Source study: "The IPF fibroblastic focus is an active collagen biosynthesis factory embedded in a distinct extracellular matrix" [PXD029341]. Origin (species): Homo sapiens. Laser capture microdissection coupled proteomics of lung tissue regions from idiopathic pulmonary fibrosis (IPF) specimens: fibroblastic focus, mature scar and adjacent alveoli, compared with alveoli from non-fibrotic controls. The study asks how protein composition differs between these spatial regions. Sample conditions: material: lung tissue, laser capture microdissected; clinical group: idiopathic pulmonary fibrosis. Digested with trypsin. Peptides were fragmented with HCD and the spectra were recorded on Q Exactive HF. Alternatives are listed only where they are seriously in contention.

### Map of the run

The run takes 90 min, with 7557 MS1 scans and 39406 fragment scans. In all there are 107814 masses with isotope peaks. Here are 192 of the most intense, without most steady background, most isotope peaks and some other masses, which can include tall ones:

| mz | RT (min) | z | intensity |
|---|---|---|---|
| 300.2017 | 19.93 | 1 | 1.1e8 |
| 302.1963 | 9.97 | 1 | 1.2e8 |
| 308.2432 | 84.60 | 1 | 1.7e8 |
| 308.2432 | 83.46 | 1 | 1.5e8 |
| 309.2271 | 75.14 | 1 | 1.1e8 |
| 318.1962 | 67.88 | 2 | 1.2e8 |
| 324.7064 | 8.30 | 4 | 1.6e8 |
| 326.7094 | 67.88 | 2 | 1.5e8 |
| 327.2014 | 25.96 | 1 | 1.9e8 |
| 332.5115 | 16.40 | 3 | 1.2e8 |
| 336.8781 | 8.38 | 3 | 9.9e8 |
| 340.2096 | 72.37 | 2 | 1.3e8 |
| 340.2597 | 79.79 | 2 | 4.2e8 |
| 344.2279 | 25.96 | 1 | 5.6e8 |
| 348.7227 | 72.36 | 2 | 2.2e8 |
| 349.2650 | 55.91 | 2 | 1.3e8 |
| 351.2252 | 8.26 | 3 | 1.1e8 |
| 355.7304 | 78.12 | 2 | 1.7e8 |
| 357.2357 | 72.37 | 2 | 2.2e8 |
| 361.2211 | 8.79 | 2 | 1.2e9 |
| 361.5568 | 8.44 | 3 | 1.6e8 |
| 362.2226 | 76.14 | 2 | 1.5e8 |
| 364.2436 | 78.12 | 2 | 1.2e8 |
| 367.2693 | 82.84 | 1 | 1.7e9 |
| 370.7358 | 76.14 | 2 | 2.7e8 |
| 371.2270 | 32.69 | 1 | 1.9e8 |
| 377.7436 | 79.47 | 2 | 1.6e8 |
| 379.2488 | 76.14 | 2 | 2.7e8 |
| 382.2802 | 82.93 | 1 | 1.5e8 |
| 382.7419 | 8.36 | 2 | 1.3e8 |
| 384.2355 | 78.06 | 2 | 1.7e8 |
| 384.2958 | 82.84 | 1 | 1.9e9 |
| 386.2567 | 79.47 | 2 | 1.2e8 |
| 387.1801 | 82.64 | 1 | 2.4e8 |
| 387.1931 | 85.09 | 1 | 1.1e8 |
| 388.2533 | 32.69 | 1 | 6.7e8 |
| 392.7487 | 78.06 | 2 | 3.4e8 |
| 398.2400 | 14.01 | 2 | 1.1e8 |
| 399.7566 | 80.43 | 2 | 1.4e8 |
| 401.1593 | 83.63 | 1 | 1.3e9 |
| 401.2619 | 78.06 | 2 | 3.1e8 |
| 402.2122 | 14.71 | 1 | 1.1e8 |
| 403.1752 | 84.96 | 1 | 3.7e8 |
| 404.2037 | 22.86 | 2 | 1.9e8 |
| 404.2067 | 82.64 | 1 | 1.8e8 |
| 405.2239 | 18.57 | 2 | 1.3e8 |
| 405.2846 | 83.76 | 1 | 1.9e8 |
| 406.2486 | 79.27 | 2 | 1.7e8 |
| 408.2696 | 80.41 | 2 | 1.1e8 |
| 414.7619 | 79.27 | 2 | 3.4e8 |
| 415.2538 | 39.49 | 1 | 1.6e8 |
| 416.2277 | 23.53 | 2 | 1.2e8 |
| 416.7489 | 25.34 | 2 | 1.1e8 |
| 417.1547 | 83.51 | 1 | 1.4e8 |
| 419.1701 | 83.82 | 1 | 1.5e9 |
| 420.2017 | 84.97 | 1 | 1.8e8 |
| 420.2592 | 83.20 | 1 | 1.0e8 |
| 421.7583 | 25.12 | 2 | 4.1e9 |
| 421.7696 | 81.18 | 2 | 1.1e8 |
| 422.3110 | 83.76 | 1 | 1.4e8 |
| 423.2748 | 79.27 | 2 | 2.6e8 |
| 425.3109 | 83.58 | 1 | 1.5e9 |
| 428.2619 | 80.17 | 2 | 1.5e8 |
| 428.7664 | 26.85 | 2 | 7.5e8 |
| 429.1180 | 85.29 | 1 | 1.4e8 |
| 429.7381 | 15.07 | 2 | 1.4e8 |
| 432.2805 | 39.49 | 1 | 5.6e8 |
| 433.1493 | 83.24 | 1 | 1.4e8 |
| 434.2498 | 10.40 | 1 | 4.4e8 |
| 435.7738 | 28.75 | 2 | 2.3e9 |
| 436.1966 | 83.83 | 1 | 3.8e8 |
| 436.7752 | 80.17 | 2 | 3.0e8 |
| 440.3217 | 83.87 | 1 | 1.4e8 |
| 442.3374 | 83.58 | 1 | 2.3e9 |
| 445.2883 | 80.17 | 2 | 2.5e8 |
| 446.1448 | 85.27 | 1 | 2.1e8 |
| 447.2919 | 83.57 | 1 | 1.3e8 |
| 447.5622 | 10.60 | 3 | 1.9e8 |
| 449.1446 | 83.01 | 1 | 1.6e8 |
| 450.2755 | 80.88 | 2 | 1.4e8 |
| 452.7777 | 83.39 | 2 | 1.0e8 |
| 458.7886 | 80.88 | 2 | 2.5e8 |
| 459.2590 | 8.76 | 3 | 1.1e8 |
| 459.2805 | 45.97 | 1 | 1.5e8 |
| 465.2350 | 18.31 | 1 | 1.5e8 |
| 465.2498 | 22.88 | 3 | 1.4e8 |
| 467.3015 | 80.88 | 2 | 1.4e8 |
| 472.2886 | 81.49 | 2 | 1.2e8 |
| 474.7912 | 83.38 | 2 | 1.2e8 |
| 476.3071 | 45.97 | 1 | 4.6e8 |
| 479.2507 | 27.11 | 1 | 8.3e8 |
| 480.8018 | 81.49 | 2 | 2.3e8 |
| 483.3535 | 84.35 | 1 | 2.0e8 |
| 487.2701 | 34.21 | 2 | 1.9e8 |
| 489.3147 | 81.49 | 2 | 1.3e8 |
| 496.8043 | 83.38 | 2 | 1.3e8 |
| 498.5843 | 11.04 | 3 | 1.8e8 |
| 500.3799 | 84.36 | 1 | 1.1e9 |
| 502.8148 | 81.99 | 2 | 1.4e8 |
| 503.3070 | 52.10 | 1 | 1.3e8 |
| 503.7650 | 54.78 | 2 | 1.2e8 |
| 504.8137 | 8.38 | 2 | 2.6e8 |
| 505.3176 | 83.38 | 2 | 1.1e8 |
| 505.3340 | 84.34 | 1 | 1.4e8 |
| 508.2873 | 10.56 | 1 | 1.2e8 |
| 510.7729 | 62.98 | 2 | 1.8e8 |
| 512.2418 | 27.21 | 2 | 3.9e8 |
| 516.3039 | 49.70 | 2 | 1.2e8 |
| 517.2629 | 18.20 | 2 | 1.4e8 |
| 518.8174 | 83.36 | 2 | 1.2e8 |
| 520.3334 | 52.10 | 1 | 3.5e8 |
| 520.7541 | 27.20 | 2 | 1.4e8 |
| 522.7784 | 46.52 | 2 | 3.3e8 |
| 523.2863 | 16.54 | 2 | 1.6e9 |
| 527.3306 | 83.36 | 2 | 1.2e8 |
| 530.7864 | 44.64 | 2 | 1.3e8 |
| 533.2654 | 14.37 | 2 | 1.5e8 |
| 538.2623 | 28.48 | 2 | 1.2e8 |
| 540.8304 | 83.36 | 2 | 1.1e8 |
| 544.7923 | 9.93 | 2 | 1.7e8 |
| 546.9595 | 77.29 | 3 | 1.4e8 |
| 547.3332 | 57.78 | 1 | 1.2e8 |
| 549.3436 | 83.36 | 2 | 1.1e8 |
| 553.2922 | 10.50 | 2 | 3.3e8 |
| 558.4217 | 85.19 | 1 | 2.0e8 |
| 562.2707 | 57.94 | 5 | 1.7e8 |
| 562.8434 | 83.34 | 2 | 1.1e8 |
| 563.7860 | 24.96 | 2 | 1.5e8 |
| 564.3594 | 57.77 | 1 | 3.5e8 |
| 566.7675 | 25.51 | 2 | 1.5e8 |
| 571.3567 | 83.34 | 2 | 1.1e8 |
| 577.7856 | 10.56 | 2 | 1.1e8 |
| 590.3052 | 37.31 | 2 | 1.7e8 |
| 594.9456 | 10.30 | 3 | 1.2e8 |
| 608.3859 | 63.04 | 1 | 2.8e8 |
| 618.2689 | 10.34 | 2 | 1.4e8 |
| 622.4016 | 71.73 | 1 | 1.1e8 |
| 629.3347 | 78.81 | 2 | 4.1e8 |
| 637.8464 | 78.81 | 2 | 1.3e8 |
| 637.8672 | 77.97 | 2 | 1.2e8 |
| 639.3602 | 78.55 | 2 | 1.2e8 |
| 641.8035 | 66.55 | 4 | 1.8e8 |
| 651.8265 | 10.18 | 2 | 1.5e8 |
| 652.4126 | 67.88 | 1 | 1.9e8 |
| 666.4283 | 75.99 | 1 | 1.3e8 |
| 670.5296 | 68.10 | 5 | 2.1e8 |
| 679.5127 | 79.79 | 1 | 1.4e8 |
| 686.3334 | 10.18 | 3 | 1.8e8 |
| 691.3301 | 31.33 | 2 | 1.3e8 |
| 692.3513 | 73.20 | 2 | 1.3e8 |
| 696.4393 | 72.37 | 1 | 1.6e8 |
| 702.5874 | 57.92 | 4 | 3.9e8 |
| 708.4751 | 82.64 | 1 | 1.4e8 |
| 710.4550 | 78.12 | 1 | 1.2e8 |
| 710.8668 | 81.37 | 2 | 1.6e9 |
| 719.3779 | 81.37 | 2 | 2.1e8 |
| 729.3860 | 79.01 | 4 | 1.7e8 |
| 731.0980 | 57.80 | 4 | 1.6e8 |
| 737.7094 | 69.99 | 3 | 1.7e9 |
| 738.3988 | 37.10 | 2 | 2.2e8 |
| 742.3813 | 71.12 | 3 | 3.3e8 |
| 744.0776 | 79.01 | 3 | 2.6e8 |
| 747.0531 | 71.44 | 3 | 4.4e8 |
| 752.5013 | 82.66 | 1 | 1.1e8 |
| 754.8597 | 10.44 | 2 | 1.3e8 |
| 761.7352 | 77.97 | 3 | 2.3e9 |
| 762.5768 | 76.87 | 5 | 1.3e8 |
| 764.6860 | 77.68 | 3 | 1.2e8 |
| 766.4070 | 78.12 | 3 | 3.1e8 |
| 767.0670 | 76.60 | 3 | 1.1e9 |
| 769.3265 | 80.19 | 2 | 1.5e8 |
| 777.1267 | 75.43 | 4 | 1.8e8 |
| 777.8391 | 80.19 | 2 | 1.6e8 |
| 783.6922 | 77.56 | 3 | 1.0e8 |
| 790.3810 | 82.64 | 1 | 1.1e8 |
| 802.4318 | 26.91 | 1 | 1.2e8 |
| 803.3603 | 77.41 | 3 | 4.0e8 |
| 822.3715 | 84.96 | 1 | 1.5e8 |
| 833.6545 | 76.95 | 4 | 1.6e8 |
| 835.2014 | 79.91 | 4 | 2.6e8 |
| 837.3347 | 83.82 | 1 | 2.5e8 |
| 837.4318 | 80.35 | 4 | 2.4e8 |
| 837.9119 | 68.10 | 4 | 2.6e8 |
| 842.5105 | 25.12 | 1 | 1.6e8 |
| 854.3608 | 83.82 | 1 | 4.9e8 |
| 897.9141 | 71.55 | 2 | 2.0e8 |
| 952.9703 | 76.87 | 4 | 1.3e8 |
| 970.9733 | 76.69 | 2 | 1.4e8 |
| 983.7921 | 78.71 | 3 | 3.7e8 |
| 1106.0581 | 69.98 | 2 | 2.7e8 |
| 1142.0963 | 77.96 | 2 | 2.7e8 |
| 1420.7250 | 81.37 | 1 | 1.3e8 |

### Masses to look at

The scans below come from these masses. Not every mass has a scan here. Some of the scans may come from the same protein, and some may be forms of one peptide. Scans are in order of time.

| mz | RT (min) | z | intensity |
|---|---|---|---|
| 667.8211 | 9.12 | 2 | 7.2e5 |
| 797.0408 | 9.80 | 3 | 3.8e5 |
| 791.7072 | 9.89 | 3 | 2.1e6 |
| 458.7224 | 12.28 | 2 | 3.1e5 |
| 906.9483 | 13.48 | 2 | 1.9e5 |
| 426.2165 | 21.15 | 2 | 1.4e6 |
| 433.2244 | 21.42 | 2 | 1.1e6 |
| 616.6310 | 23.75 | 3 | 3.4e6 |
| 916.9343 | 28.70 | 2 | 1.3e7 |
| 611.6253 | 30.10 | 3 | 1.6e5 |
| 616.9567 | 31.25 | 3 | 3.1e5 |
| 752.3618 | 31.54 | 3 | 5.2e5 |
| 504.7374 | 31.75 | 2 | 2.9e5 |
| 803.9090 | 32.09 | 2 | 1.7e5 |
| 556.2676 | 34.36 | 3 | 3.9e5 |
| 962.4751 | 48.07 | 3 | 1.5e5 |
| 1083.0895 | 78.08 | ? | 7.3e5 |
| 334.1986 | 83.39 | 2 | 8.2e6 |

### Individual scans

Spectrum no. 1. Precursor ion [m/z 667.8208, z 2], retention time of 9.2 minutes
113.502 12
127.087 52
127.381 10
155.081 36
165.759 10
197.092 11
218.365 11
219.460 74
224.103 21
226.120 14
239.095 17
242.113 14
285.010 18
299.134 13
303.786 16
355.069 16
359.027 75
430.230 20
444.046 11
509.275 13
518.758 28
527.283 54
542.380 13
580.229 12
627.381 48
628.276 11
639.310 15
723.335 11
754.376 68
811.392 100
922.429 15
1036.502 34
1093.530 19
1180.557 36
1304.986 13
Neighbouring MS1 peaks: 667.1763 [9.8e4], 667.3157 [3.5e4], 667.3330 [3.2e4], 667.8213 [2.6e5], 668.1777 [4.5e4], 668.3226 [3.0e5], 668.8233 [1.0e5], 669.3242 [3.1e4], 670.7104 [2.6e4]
Shortlist:
- GPSGPQGP[Oxidation]GGPP[Oxidation]GP[Oxidation]K: likely, 70%
From: Collagen alpha-1(I) chain (COL1A1, P02452), if the peptide is right
Peak labels: 811.392 is y9, 754.376 is y8, 527.283 is y5, 127.087 is a2, 1180.557 is y13, 155.081 is b2, 1036.502 is y11, 518.758 is y11++, 224.103 is b3-H2O, 430.230 is y4, 1093.530 is y12, 639.310 is y14++, 922.429 is y10-NH3, 242.113 is b3, 226.120 is internal PQ, 299.134 is b4

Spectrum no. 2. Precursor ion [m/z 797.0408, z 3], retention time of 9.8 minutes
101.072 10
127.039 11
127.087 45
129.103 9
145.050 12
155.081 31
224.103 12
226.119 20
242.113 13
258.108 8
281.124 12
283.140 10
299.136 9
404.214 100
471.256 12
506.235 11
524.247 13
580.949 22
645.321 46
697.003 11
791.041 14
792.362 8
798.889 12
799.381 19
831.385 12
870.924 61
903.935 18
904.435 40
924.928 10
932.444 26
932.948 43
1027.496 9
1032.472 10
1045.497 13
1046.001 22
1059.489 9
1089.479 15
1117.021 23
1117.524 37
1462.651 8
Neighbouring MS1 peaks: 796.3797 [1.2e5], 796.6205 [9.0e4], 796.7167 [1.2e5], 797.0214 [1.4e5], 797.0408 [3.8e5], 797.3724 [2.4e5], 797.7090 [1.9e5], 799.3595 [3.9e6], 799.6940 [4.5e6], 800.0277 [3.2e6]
Shortlist:
- GPSGPQGPGGPP[Oxidation]GP[Oxidation]KGNSGEP[Oxidation]GAP[Oxidation]GSK: long shot, 20%
- GPSGPQGPGGP[Oxidation]P[Oxidation]GPKGNSGEP[Oxidation]GAP[Oxidation]GSK: long shot, 15%
Same sequence; the site is what is uncertain.
From: Collagen alpha-1(I) chain (COL1A1, P02452), if the peptide is right
Peak labels (best match): 404.214 is y4, 645.321 is y7, 127.087 is a2, 155.081 is b2, 1046.001 is y23++, 226.119 is internal PQ, 799.381 is y17++, 1089.479 is y12, 791.041 is precursor-H2O+++, 524.247 is b6, 242.113 is b3, 281.124 is b4-H2O, 224.103 is b3-H2O, 831.385 is y9, 506.235 is b6-H2O, 1032.472 is y11, 283.140 is internal GPQ, 924.928 is y21-NH3++, 101.072 is immonium Q, 299.136 is b4, 129.103 is y1-H2O, 1059.489 is b13, 792.362 is b10, 258.108 is internal P[Oxidation]GS

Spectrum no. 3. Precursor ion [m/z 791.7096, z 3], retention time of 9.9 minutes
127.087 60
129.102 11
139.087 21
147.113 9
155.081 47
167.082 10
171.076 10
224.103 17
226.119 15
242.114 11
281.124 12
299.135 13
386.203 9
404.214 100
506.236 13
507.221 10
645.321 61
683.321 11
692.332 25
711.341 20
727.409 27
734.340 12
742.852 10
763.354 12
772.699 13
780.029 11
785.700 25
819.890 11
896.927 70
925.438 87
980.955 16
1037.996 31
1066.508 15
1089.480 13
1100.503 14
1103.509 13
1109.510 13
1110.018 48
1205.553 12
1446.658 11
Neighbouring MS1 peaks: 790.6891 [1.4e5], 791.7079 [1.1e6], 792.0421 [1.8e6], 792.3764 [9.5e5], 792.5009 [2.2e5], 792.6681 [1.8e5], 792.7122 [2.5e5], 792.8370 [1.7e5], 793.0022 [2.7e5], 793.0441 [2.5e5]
Shortlist:
- GPSGPQGPGGPP[Oxidation]GPKGNSGEP[Oxidation]GAP[Oxidation]GSK: long shot, 35%
From: Collagen alpha-1(I) chain (COL1A1, P02452), if the peptide is right
Peak labels: 404.214 is y4, 925.438 is y21++, 896.927 is y20++, 645.321 is y7, 127.087 is a2, 1110.018 is y25++, 155.081 is b2, 1037.996 is y23++, 785.700 is precursor-H2O+++, 711.341 is y24+++, 224.103 is b3-H2O, 980.955 is y22-NH3++, 226.119 is internal PQ, 1066.508 is y24++, 299.135 is b4, 506.236 is b6-H2O, 1089.480 is y12, 772.699 is y26+++, 281.124 is b4-H2O, 734.340 is y16-NH3++, 763.354 is b18-NH3++, 819.890 is y18++, 242.114 is b3, 129.102 is y1-H2O, 171.076 is internal P[Oxidation]G, 742.852 is y16++, 507.221 is b6-NH3, 147.113 is y1, 386.203 is y4-H2O

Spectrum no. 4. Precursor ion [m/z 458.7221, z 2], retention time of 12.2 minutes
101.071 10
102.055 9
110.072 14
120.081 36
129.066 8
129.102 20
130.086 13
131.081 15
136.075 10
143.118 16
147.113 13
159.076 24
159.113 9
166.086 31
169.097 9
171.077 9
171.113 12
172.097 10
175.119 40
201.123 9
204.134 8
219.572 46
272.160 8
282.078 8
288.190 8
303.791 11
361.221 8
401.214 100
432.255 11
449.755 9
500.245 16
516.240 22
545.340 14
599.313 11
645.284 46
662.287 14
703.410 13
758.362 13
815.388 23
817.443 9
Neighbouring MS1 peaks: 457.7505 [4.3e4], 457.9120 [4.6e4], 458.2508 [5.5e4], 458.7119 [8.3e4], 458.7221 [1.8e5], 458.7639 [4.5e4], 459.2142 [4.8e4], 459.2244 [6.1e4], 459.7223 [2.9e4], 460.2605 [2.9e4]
Shortlist:
- TGLEDPER: near certain, 99%
From: Myosin-10 (MYH10, P35580)
Peak labels: 401.214 is y3, 645.284 is y5, 175.119 is y1, 159.076 is b2, 815.388 is y7, 516.240 is y4, 143.118 is internal GL-CO, 131.081 is a2, 758.362 is y6, 171.113 is internal GL, 102.055 is immonium E, 272.160 is b3

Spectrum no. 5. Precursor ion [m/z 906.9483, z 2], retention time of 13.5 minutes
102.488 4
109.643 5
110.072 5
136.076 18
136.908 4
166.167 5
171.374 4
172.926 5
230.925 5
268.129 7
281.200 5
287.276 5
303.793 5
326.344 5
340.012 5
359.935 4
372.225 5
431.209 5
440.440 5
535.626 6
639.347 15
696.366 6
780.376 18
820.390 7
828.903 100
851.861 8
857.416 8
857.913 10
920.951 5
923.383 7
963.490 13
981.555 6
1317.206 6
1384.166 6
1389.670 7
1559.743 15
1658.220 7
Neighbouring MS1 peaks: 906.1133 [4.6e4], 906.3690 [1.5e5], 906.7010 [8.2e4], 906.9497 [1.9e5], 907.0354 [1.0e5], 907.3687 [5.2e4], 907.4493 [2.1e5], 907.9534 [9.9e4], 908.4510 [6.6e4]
Shortlist:
- VGPP[Oxidation]GPSGNAGPP[Oxidation]GPP[Oxidation]GPAGK: long shot, 35%
From: Collagen alpha-1(I) chain (COL1A1, P02452), if the peptide is right
Peak labels: 828.903 is y19++, 780.376 is y18++, 639.347 is y7, 1559.743 is y18, 963.490 is y11, 857.913 is y20++ M+1, 857.416 is y20++, 820.390 is y19-NH3++, 268.129 is internal GPP[Oxidation], 1389.670 is y16, 696.366 is y8, 372.225 is y4

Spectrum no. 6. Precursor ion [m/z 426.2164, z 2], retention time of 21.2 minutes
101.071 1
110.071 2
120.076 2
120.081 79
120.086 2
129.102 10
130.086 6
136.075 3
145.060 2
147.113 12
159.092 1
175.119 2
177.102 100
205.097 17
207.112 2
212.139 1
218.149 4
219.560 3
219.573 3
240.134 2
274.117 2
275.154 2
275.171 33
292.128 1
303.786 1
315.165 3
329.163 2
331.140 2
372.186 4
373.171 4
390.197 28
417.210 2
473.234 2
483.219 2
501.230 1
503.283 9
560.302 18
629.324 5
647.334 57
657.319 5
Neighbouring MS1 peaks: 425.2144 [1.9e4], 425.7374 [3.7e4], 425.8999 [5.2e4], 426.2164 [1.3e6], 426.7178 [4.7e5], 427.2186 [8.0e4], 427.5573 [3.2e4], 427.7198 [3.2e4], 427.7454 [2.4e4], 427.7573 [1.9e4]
Shortlist:
- GFSGLDGAK: near certain, 99%
From: Collagen alpha-1(I) chain (COL1A1, P02452)
Peak labels: 177.102 is a2, 120.081 is immonium F, 647.334 is y7, 275.171 is y3, 390.197 is y4, 560.302 is y6, 205.097 is b2, 147.113 is y1, 129.102 is y1-H2O, 503.283 is y5, 130.086 is y1-NH3, 629.324 is y7-H2O, 218.149 is y2, 373.171 is y4-NH3, 372.186 is y4-H2O, 315.165 is y7-H2O++, 417.210 is precursor-H2O++, 145.060 is internal SG, 274.117 is b3-H2O, 331.140 is b4-H2O, 292.128 is b3

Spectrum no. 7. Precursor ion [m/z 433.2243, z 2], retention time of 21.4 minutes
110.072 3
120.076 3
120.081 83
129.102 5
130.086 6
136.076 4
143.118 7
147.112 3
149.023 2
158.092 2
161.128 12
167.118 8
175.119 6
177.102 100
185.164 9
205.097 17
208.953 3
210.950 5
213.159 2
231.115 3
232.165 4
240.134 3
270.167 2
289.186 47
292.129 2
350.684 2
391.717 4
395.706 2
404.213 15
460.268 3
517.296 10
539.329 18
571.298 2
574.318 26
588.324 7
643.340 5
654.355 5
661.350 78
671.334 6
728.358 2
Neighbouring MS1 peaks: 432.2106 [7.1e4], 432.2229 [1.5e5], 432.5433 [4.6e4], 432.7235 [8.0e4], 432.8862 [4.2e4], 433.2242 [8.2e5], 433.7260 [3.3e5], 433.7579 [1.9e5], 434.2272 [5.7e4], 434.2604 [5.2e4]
Shortlist: no confident match

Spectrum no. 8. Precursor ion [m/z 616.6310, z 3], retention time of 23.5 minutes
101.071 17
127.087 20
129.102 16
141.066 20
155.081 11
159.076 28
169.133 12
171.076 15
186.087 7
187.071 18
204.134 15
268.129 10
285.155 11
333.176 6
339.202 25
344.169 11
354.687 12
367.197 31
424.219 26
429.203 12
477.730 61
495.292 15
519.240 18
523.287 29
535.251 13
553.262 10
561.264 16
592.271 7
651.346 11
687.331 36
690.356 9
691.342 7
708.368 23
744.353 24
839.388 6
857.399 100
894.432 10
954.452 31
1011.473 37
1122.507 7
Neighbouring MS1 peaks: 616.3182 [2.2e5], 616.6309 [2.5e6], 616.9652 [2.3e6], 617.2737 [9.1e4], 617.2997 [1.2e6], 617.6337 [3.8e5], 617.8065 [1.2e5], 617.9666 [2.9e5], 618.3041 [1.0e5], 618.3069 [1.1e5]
Shortlist:
- GEP[Oxidation]GPVGVQGPP[Oxidation]GPAGEEGK: likely, 65%
- GEPGP[Oxidation]VGVQGPP[Oxidation]GPAGEEGK: long shot, 5%
Same sequence; the site is what is uncertain.
From: Collagen alpha-1(I) chain (COL1A1, P02452), if the peptide is right
Peak labels (best match): 857.399 is y9, 477.730 is y10++, 1011.473 is y11, 687.331 is y7, 954.452 is y10, 367.197 is internal P[Oxidation]GPV, 523.287 is internal P[Oxidation]GPVGV, 159.076 is a2, 424.219 is internal P[Oxidation]GPVG, 744.353 is y8, 127.087 is internal GP-CO, 187.071 is b2, 519.240 is y5, 101.071 is immonium Q, 561.264 is y12-H2O++, 129.102 is y1-H2O, 171.076 is internal P[Oxidation]G, 204.134 is y2, 535.251 is b6-H2O, 429.203 is y9++, 155.081 is internal GP, 285.155 is internal GVQ, 344.169 is y7++, 268.129 is internal P[Oxidation]GP, 553.262 is b6, 894.432 is b10, 1122.507 is y12-NH3, 592.271 is b7-H2O, 691.342 is b8-H2O, 186.087 is internal QG, 839.388 is y9-H2O, 333.176 is y3

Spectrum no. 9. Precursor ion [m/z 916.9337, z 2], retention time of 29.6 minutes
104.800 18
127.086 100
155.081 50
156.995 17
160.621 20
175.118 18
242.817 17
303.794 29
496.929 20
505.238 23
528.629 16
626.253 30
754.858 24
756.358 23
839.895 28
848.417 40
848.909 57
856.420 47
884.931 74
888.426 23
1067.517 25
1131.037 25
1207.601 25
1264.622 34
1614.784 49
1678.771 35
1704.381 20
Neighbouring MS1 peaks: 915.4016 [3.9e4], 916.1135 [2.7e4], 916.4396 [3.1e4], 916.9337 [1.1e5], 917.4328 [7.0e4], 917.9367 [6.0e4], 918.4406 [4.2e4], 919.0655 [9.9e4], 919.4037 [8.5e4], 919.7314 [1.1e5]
Shortlist:
- GPP[Oxidation]GPM[Oxidation]GPP[Oxidation]GLAGPPGESGR: long shot, 30%
- GPP[Oxidation]GP[Oxidation]MGPP[Oxidation]GLAGPPGESGR: long shot, 5%
Same sequence; the site is what is uncertain.
From: Collagen alpha-1(I) chain (COL1A1, P02452), if the peptide is right
Peak labels (best match): 127.086 is a2, 884.931 is precursor-CH4SO++, 155.081 is b2, 1614.784 is y18-CH4SO, 856.420 is y19-CH4SO++, 1678.771 is y18, 1264.622 is y14, 626.253 is b7, 839.895 is y18++, 1207.601 is y13, 754.858 is y16++, 888.426 is y19++, 756.358 is y8, 505.238 is y5, 175.118 is y1

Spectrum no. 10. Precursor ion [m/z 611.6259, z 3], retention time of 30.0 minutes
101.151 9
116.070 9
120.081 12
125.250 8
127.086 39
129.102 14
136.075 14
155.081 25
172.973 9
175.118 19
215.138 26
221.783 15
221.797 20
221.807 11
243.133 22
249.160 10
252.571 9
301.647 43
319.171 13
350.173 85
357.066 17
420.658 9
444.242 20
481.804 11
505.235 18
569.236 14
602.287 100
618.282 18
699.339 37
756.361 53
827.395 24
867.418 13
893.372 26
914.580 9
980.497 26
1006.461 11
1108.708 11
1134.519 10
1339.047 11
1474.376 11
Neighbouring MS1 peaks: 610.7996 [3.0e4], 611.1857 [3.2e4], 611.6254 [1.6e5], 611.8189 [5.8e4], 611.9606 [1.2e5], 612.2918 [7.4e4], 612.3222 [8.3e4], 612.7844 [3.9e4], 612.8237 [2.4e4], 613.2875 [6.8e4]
Shortlist:
- GPP[Oxidation]GPM[Oxidation]GPP[Oxidation]GLAGPPGESGR: toss-up, 45%
- GPP[Oxidation]GP[Oxidation]MGPP[Oxidation]GLAGPPGESGR: long shot, 15%
Same sequence; the site is what is uncertain.
From: Collagen alpha-1(I) chain (COL1A1, P02452), if the peptide is right
Peak labels (best match): 602.287 is y6, 350.173 is y7++, 756.361 is y8, 301.647 is y6++, 127.086 is a2, 699.339 is y7, 893.372 is b10, 155.081 is b2, 827.395 is y9, 175.118 is y1, 505.235 is y5, 569.236 is b6, 319.171 is y3, 1006.461 is b11, 1134.519 is b13

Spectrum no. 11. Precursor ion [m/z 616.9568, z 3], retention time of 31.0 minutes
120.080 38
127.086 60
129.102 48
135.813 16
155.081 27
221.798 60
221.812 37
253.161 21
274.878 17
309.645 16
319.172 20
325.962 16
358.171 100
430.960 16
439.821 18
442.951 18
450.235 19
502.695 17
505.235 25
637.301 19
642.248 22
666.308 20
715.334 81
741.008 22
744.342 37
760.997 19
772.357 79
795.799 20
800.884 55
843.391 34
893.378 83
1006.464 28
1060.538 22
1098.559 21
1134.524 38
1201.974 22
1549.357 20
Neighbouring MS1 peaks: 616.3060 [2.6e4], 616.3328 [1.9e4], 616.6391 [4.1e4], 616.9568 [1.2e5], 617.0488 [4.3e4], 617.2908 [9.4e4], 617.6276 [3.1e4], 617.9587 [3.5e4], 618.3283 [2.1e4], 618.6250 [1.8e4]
Shortlist:
- GPP[Oxidation]GPM[Oxidation]GPP[Oxidation]GLAGPP[Oxidation]GESGR: long shot, 15%
- GPP[Oxidation]GP[Oxidation]M[Oxidation]GPPGLAGPP[Oxidation]GESGR: long shot, 5%
- GPP[Oxidation]GP[Oxidation]MGPP[Oxidation]GLAGPP[Oxidation]GESGR: long shot, 5%
- GPP[Oxidation]GPMGP[Oxidation]P[Oxidation]GLAGPP[Oxidation]GESGR: long shot, 5%
Same sequence; the site is what is uncertain.
From: Collagen alpha-1(I) chain (COL1A1, P02452), if the peptide is right
Peak labels (best match): 358.171 is y7++, 893.378 is b10, 715.334 is y7, 772.357 is y8, 127.086 is a2, 1134.524 is b13, 843.391 is y9, 1006.464 is b11, 155.081 is b2, 505.235 is y5, 319.172 is y3, 309.645 is y6++

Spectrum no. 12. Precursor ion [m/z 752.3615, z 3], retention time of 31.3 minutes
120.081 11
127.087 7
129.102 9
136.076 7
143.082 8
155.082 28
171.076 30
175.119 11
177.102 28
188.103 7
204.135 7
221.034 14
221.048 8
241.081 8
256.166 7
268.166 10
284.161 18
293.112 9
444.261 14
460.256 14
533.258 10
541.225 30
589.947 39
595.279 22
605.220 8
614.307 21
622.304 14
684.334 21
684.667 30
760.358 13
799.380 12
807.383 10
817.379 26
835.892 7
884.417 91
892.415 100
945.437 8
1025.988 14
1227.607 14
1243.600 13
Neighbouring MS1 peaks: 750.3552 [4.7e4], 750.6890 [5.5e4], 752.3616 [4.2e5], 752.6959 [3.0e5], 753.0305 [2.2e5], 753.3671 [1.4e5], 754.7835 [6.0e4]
Shortlist:
- GFP[Oxidation]GLPGPSGEP[Oxidation]GKQGPSGASGER: long shot, 20%
- GFPGLP[Oxidation]GPSGEP[Oxidation]GKQGPSGASGER: long shot, 15%
Same sequence; the site is what is uncertain.
From: Collagen alpha-1(I) chain (COL1A1, P02452), if the peptide is right
Peak labels (best match): 884.417 is y19++, 684.667 is y22+++ M+1, 541.225 is internal PSGEP[Oxidation]G, 177.102 is a2, 817.379 is y9, 684.334 is y22+++, 284.161 is internal P[Oxidation]GL, 1025.988 is y22++, 622.304 is y13++, 1243.600 is y13, 760.358 is y8, 175.119 is y1, 120.081 is immonium F, 268.166 is internal GLP, 807.383 is y17++, 945.437 is y10, 835.892 is y18++

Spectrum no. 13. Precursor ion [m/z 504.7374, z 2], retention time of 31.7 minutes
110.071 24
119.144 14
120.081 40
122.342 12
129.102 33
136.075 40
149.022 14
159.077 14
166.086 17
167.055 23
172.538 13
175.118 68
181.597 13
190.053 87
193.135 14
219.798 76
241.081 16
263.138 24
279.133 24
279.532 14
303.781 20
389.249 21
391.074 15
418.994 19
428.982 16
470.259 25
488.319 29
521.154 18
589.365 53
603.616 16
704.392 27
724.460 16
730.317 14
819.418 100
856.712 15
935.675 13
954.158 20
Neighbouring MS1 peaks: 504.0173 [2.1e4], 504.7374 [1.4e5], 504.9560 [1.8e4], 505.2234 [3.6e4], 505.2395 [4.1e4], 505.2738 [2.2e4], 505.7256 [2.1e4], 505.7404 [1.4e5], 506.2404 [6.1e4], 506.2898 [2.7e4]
Shortlist:
- [Acetyl]-M[Oxidation]DESSLLR: very likely, 95%
From: Microtubule-associated serine/threonine-protein kinase 3 (MAST3, O60307)
Peak labels: 819.418 is y7, 190.053 is b1, 175.118 is y1, 488.319 is y4, 704.392 is y6, 521.154 is b4, 241.081 is b2-CH4SO

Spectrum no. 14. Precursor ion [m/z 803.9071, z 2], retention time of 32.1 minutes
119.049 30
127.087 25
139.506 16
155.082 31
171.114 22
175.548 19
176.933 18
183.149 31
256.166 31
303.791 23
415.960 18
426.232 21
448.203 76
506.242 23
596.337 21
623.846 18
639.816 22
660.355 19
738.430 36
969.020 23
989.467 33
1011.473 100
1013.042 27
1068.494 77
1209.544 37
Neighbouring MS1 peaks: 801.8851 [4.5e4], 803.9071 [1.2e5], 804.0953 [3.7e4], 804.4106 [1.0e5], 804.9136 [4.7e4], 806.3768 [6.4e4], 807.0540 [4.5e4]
Shortlist:
- GLTGPIGP[Oxidation]P[Oxidation]GPAGAP[Oxidation]GDK: long shot, 20%
- GLTGPIGPP[Oxidation]GP[Oxidation]AGAP[Oxidation]GDK: long shot, 20%
Same sequence; the site is what is uncertain.
From: Collagen alpha-1(I) chain (COL1A1, P02452), if the peptide is right
Peak labels (best match): 1011.473 is y11, 1068.494 is y12, 506.242 is y11++, 639.816 is y14++, 171.114 is b2, 426.232 is b5, 596.337 is b7

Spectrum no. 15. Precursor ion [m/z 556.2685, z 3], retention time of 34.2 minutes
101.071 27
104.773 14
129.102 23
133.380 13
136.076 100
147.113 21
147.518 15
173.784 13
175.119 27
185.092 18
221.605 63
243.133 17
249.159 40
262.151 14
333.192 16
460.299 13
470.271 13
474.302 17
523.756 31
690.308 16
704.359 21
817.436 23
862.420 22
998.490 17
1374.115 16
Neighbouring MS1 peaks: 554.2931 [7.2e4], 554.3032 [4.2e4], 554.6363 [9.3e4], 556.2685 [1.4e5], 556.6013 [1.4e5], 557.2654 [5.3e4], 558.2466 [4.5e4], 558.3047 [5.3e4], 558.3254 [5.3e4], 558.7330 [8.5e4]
Shortlist: none found

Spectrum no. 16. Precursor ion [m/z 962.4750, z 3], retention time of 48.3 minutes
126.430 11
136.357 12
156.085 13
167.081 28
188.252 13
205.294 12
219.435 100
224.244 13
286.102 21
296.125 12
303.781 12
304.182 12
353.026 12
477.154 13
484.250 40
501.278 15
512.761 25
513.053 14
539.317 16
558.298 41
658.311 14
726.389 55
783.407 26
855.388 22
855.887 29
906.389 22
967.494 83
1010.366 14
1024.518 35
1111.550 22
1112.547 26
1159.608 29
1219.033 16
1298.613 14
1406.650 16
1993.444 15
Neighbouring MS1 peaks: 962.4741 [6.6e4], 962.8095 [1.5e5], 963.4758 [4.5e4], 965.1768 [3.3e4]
Shortlist:
- GLTGPIGP[Oxidation]P[Oxidation]GPAGAP[Oxidation]GDKGESGPSGPAGPTGAR: long shot, 15%
- GLTGPIGPP[Oxidation]GP[Oxidation]AGAP[Oxidation]GDKGESGPSGPAGPTGAR: long shot, 15%
Same sequence; the site is what is uncertain.
From: Collagen alpha-1(I) chain (COL1A1, P02452), if the peptide is right
Peak labels (best match): 967.494 is y11, 726.389 is y8, 558.298 is y6, 484.250 is y11++, 1024.518 is y12, 1112.547 is y13 M+1, 783.407 is y9, 512.761 is y12++, 1111.550 is y13, 286.102 is internal P[Oxidation]GD, 539.317 is b6, 501.278 is y5, 1298.613 is y30-H2O++

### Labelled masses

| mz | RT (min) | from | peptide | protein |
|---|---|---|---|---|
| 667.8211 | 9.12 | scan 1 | GPSGPQGP[Oxidation]GGPP[Oxidation]GP[Oxidation]K (uncertain) | COL1A1, if the peptide is right |
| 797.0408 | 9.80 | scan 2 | GPSGPQGPGGPP[Oxidation]GP[Oxidation]KGNSGEP[Oxidation]GAP[Oxidation]GSK (only a guess) | COL1A1, if the peptide is right |
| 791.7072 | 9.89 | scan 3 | GPSGPQGPGGPP[Oxidation]GPKGNSGEP[Oxidation]GAP[Oxidation]GSK (only a guess) | COL1A1, if the peptide is right |
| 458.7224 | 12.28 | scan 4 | TGLEDPER | MYH10 |
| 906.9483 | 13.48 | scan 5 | VGPP[Oxidation]GPSGNAGPP[Oxidation]GPP[Oxidation]GPAGK (only a guess) | COL1A1, if the peptide is right |
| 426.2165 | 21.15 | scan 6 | GFSGLDGAK | COL1A1 |
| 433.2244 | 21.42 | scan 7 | unknown | - |
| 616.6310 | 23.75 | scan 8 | GEP[Oxidation]GPVGVQGPP[Oxidation]GPAGEEGK (uncertain) | COL1A1, if the peptide is right |
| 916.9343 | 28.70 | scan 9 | GPP[Oxidation]GPM[Oxidation]GPP[Oxidation]GLAGPPGESGR (only a guess) | COL1A1, if the peptide is right |
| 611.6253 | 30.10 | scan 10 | GPP[Oxidation]GPM[Oxidation]GPP[Oxidation]GLAGPPGESGR (only a guess) | COL1A1, if the peptide is right |
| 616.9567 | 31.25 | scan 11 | GPP[Oxidation]GPM[Oxidation]GPP[Oxidation]GLAGPP[Oxidation]GESGR (only a guess) | COL1A1, if the peptide is right |
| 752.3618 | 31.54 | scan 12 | GFP[Oxidation]GLPGPSGEP[Oxidation]GKQGPSGASGER (only a guess) | COL1A1, if the peptide is right |
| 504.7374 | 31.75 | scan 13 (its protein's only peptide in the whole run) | [Acetyl]-M[Oxidation]DESSLLR | MAST3 (rests on one peptide) |
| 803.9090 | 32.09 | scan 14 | GLTGPIGP[Oxidation]P[Oxidation]GPAGAP[Oxidation]GDK (only a guess) | COL1A1, if the peptide is right |
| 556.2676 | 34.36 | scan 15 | unknown | - |
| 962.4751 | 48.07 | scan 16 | GLTGPIGP[Oxidation]P[Oxidation]GPAGAP[Oxidation]GDKGESGPSGPAGPTGAR (only a guess) | COL1A1, if the peptide is right |
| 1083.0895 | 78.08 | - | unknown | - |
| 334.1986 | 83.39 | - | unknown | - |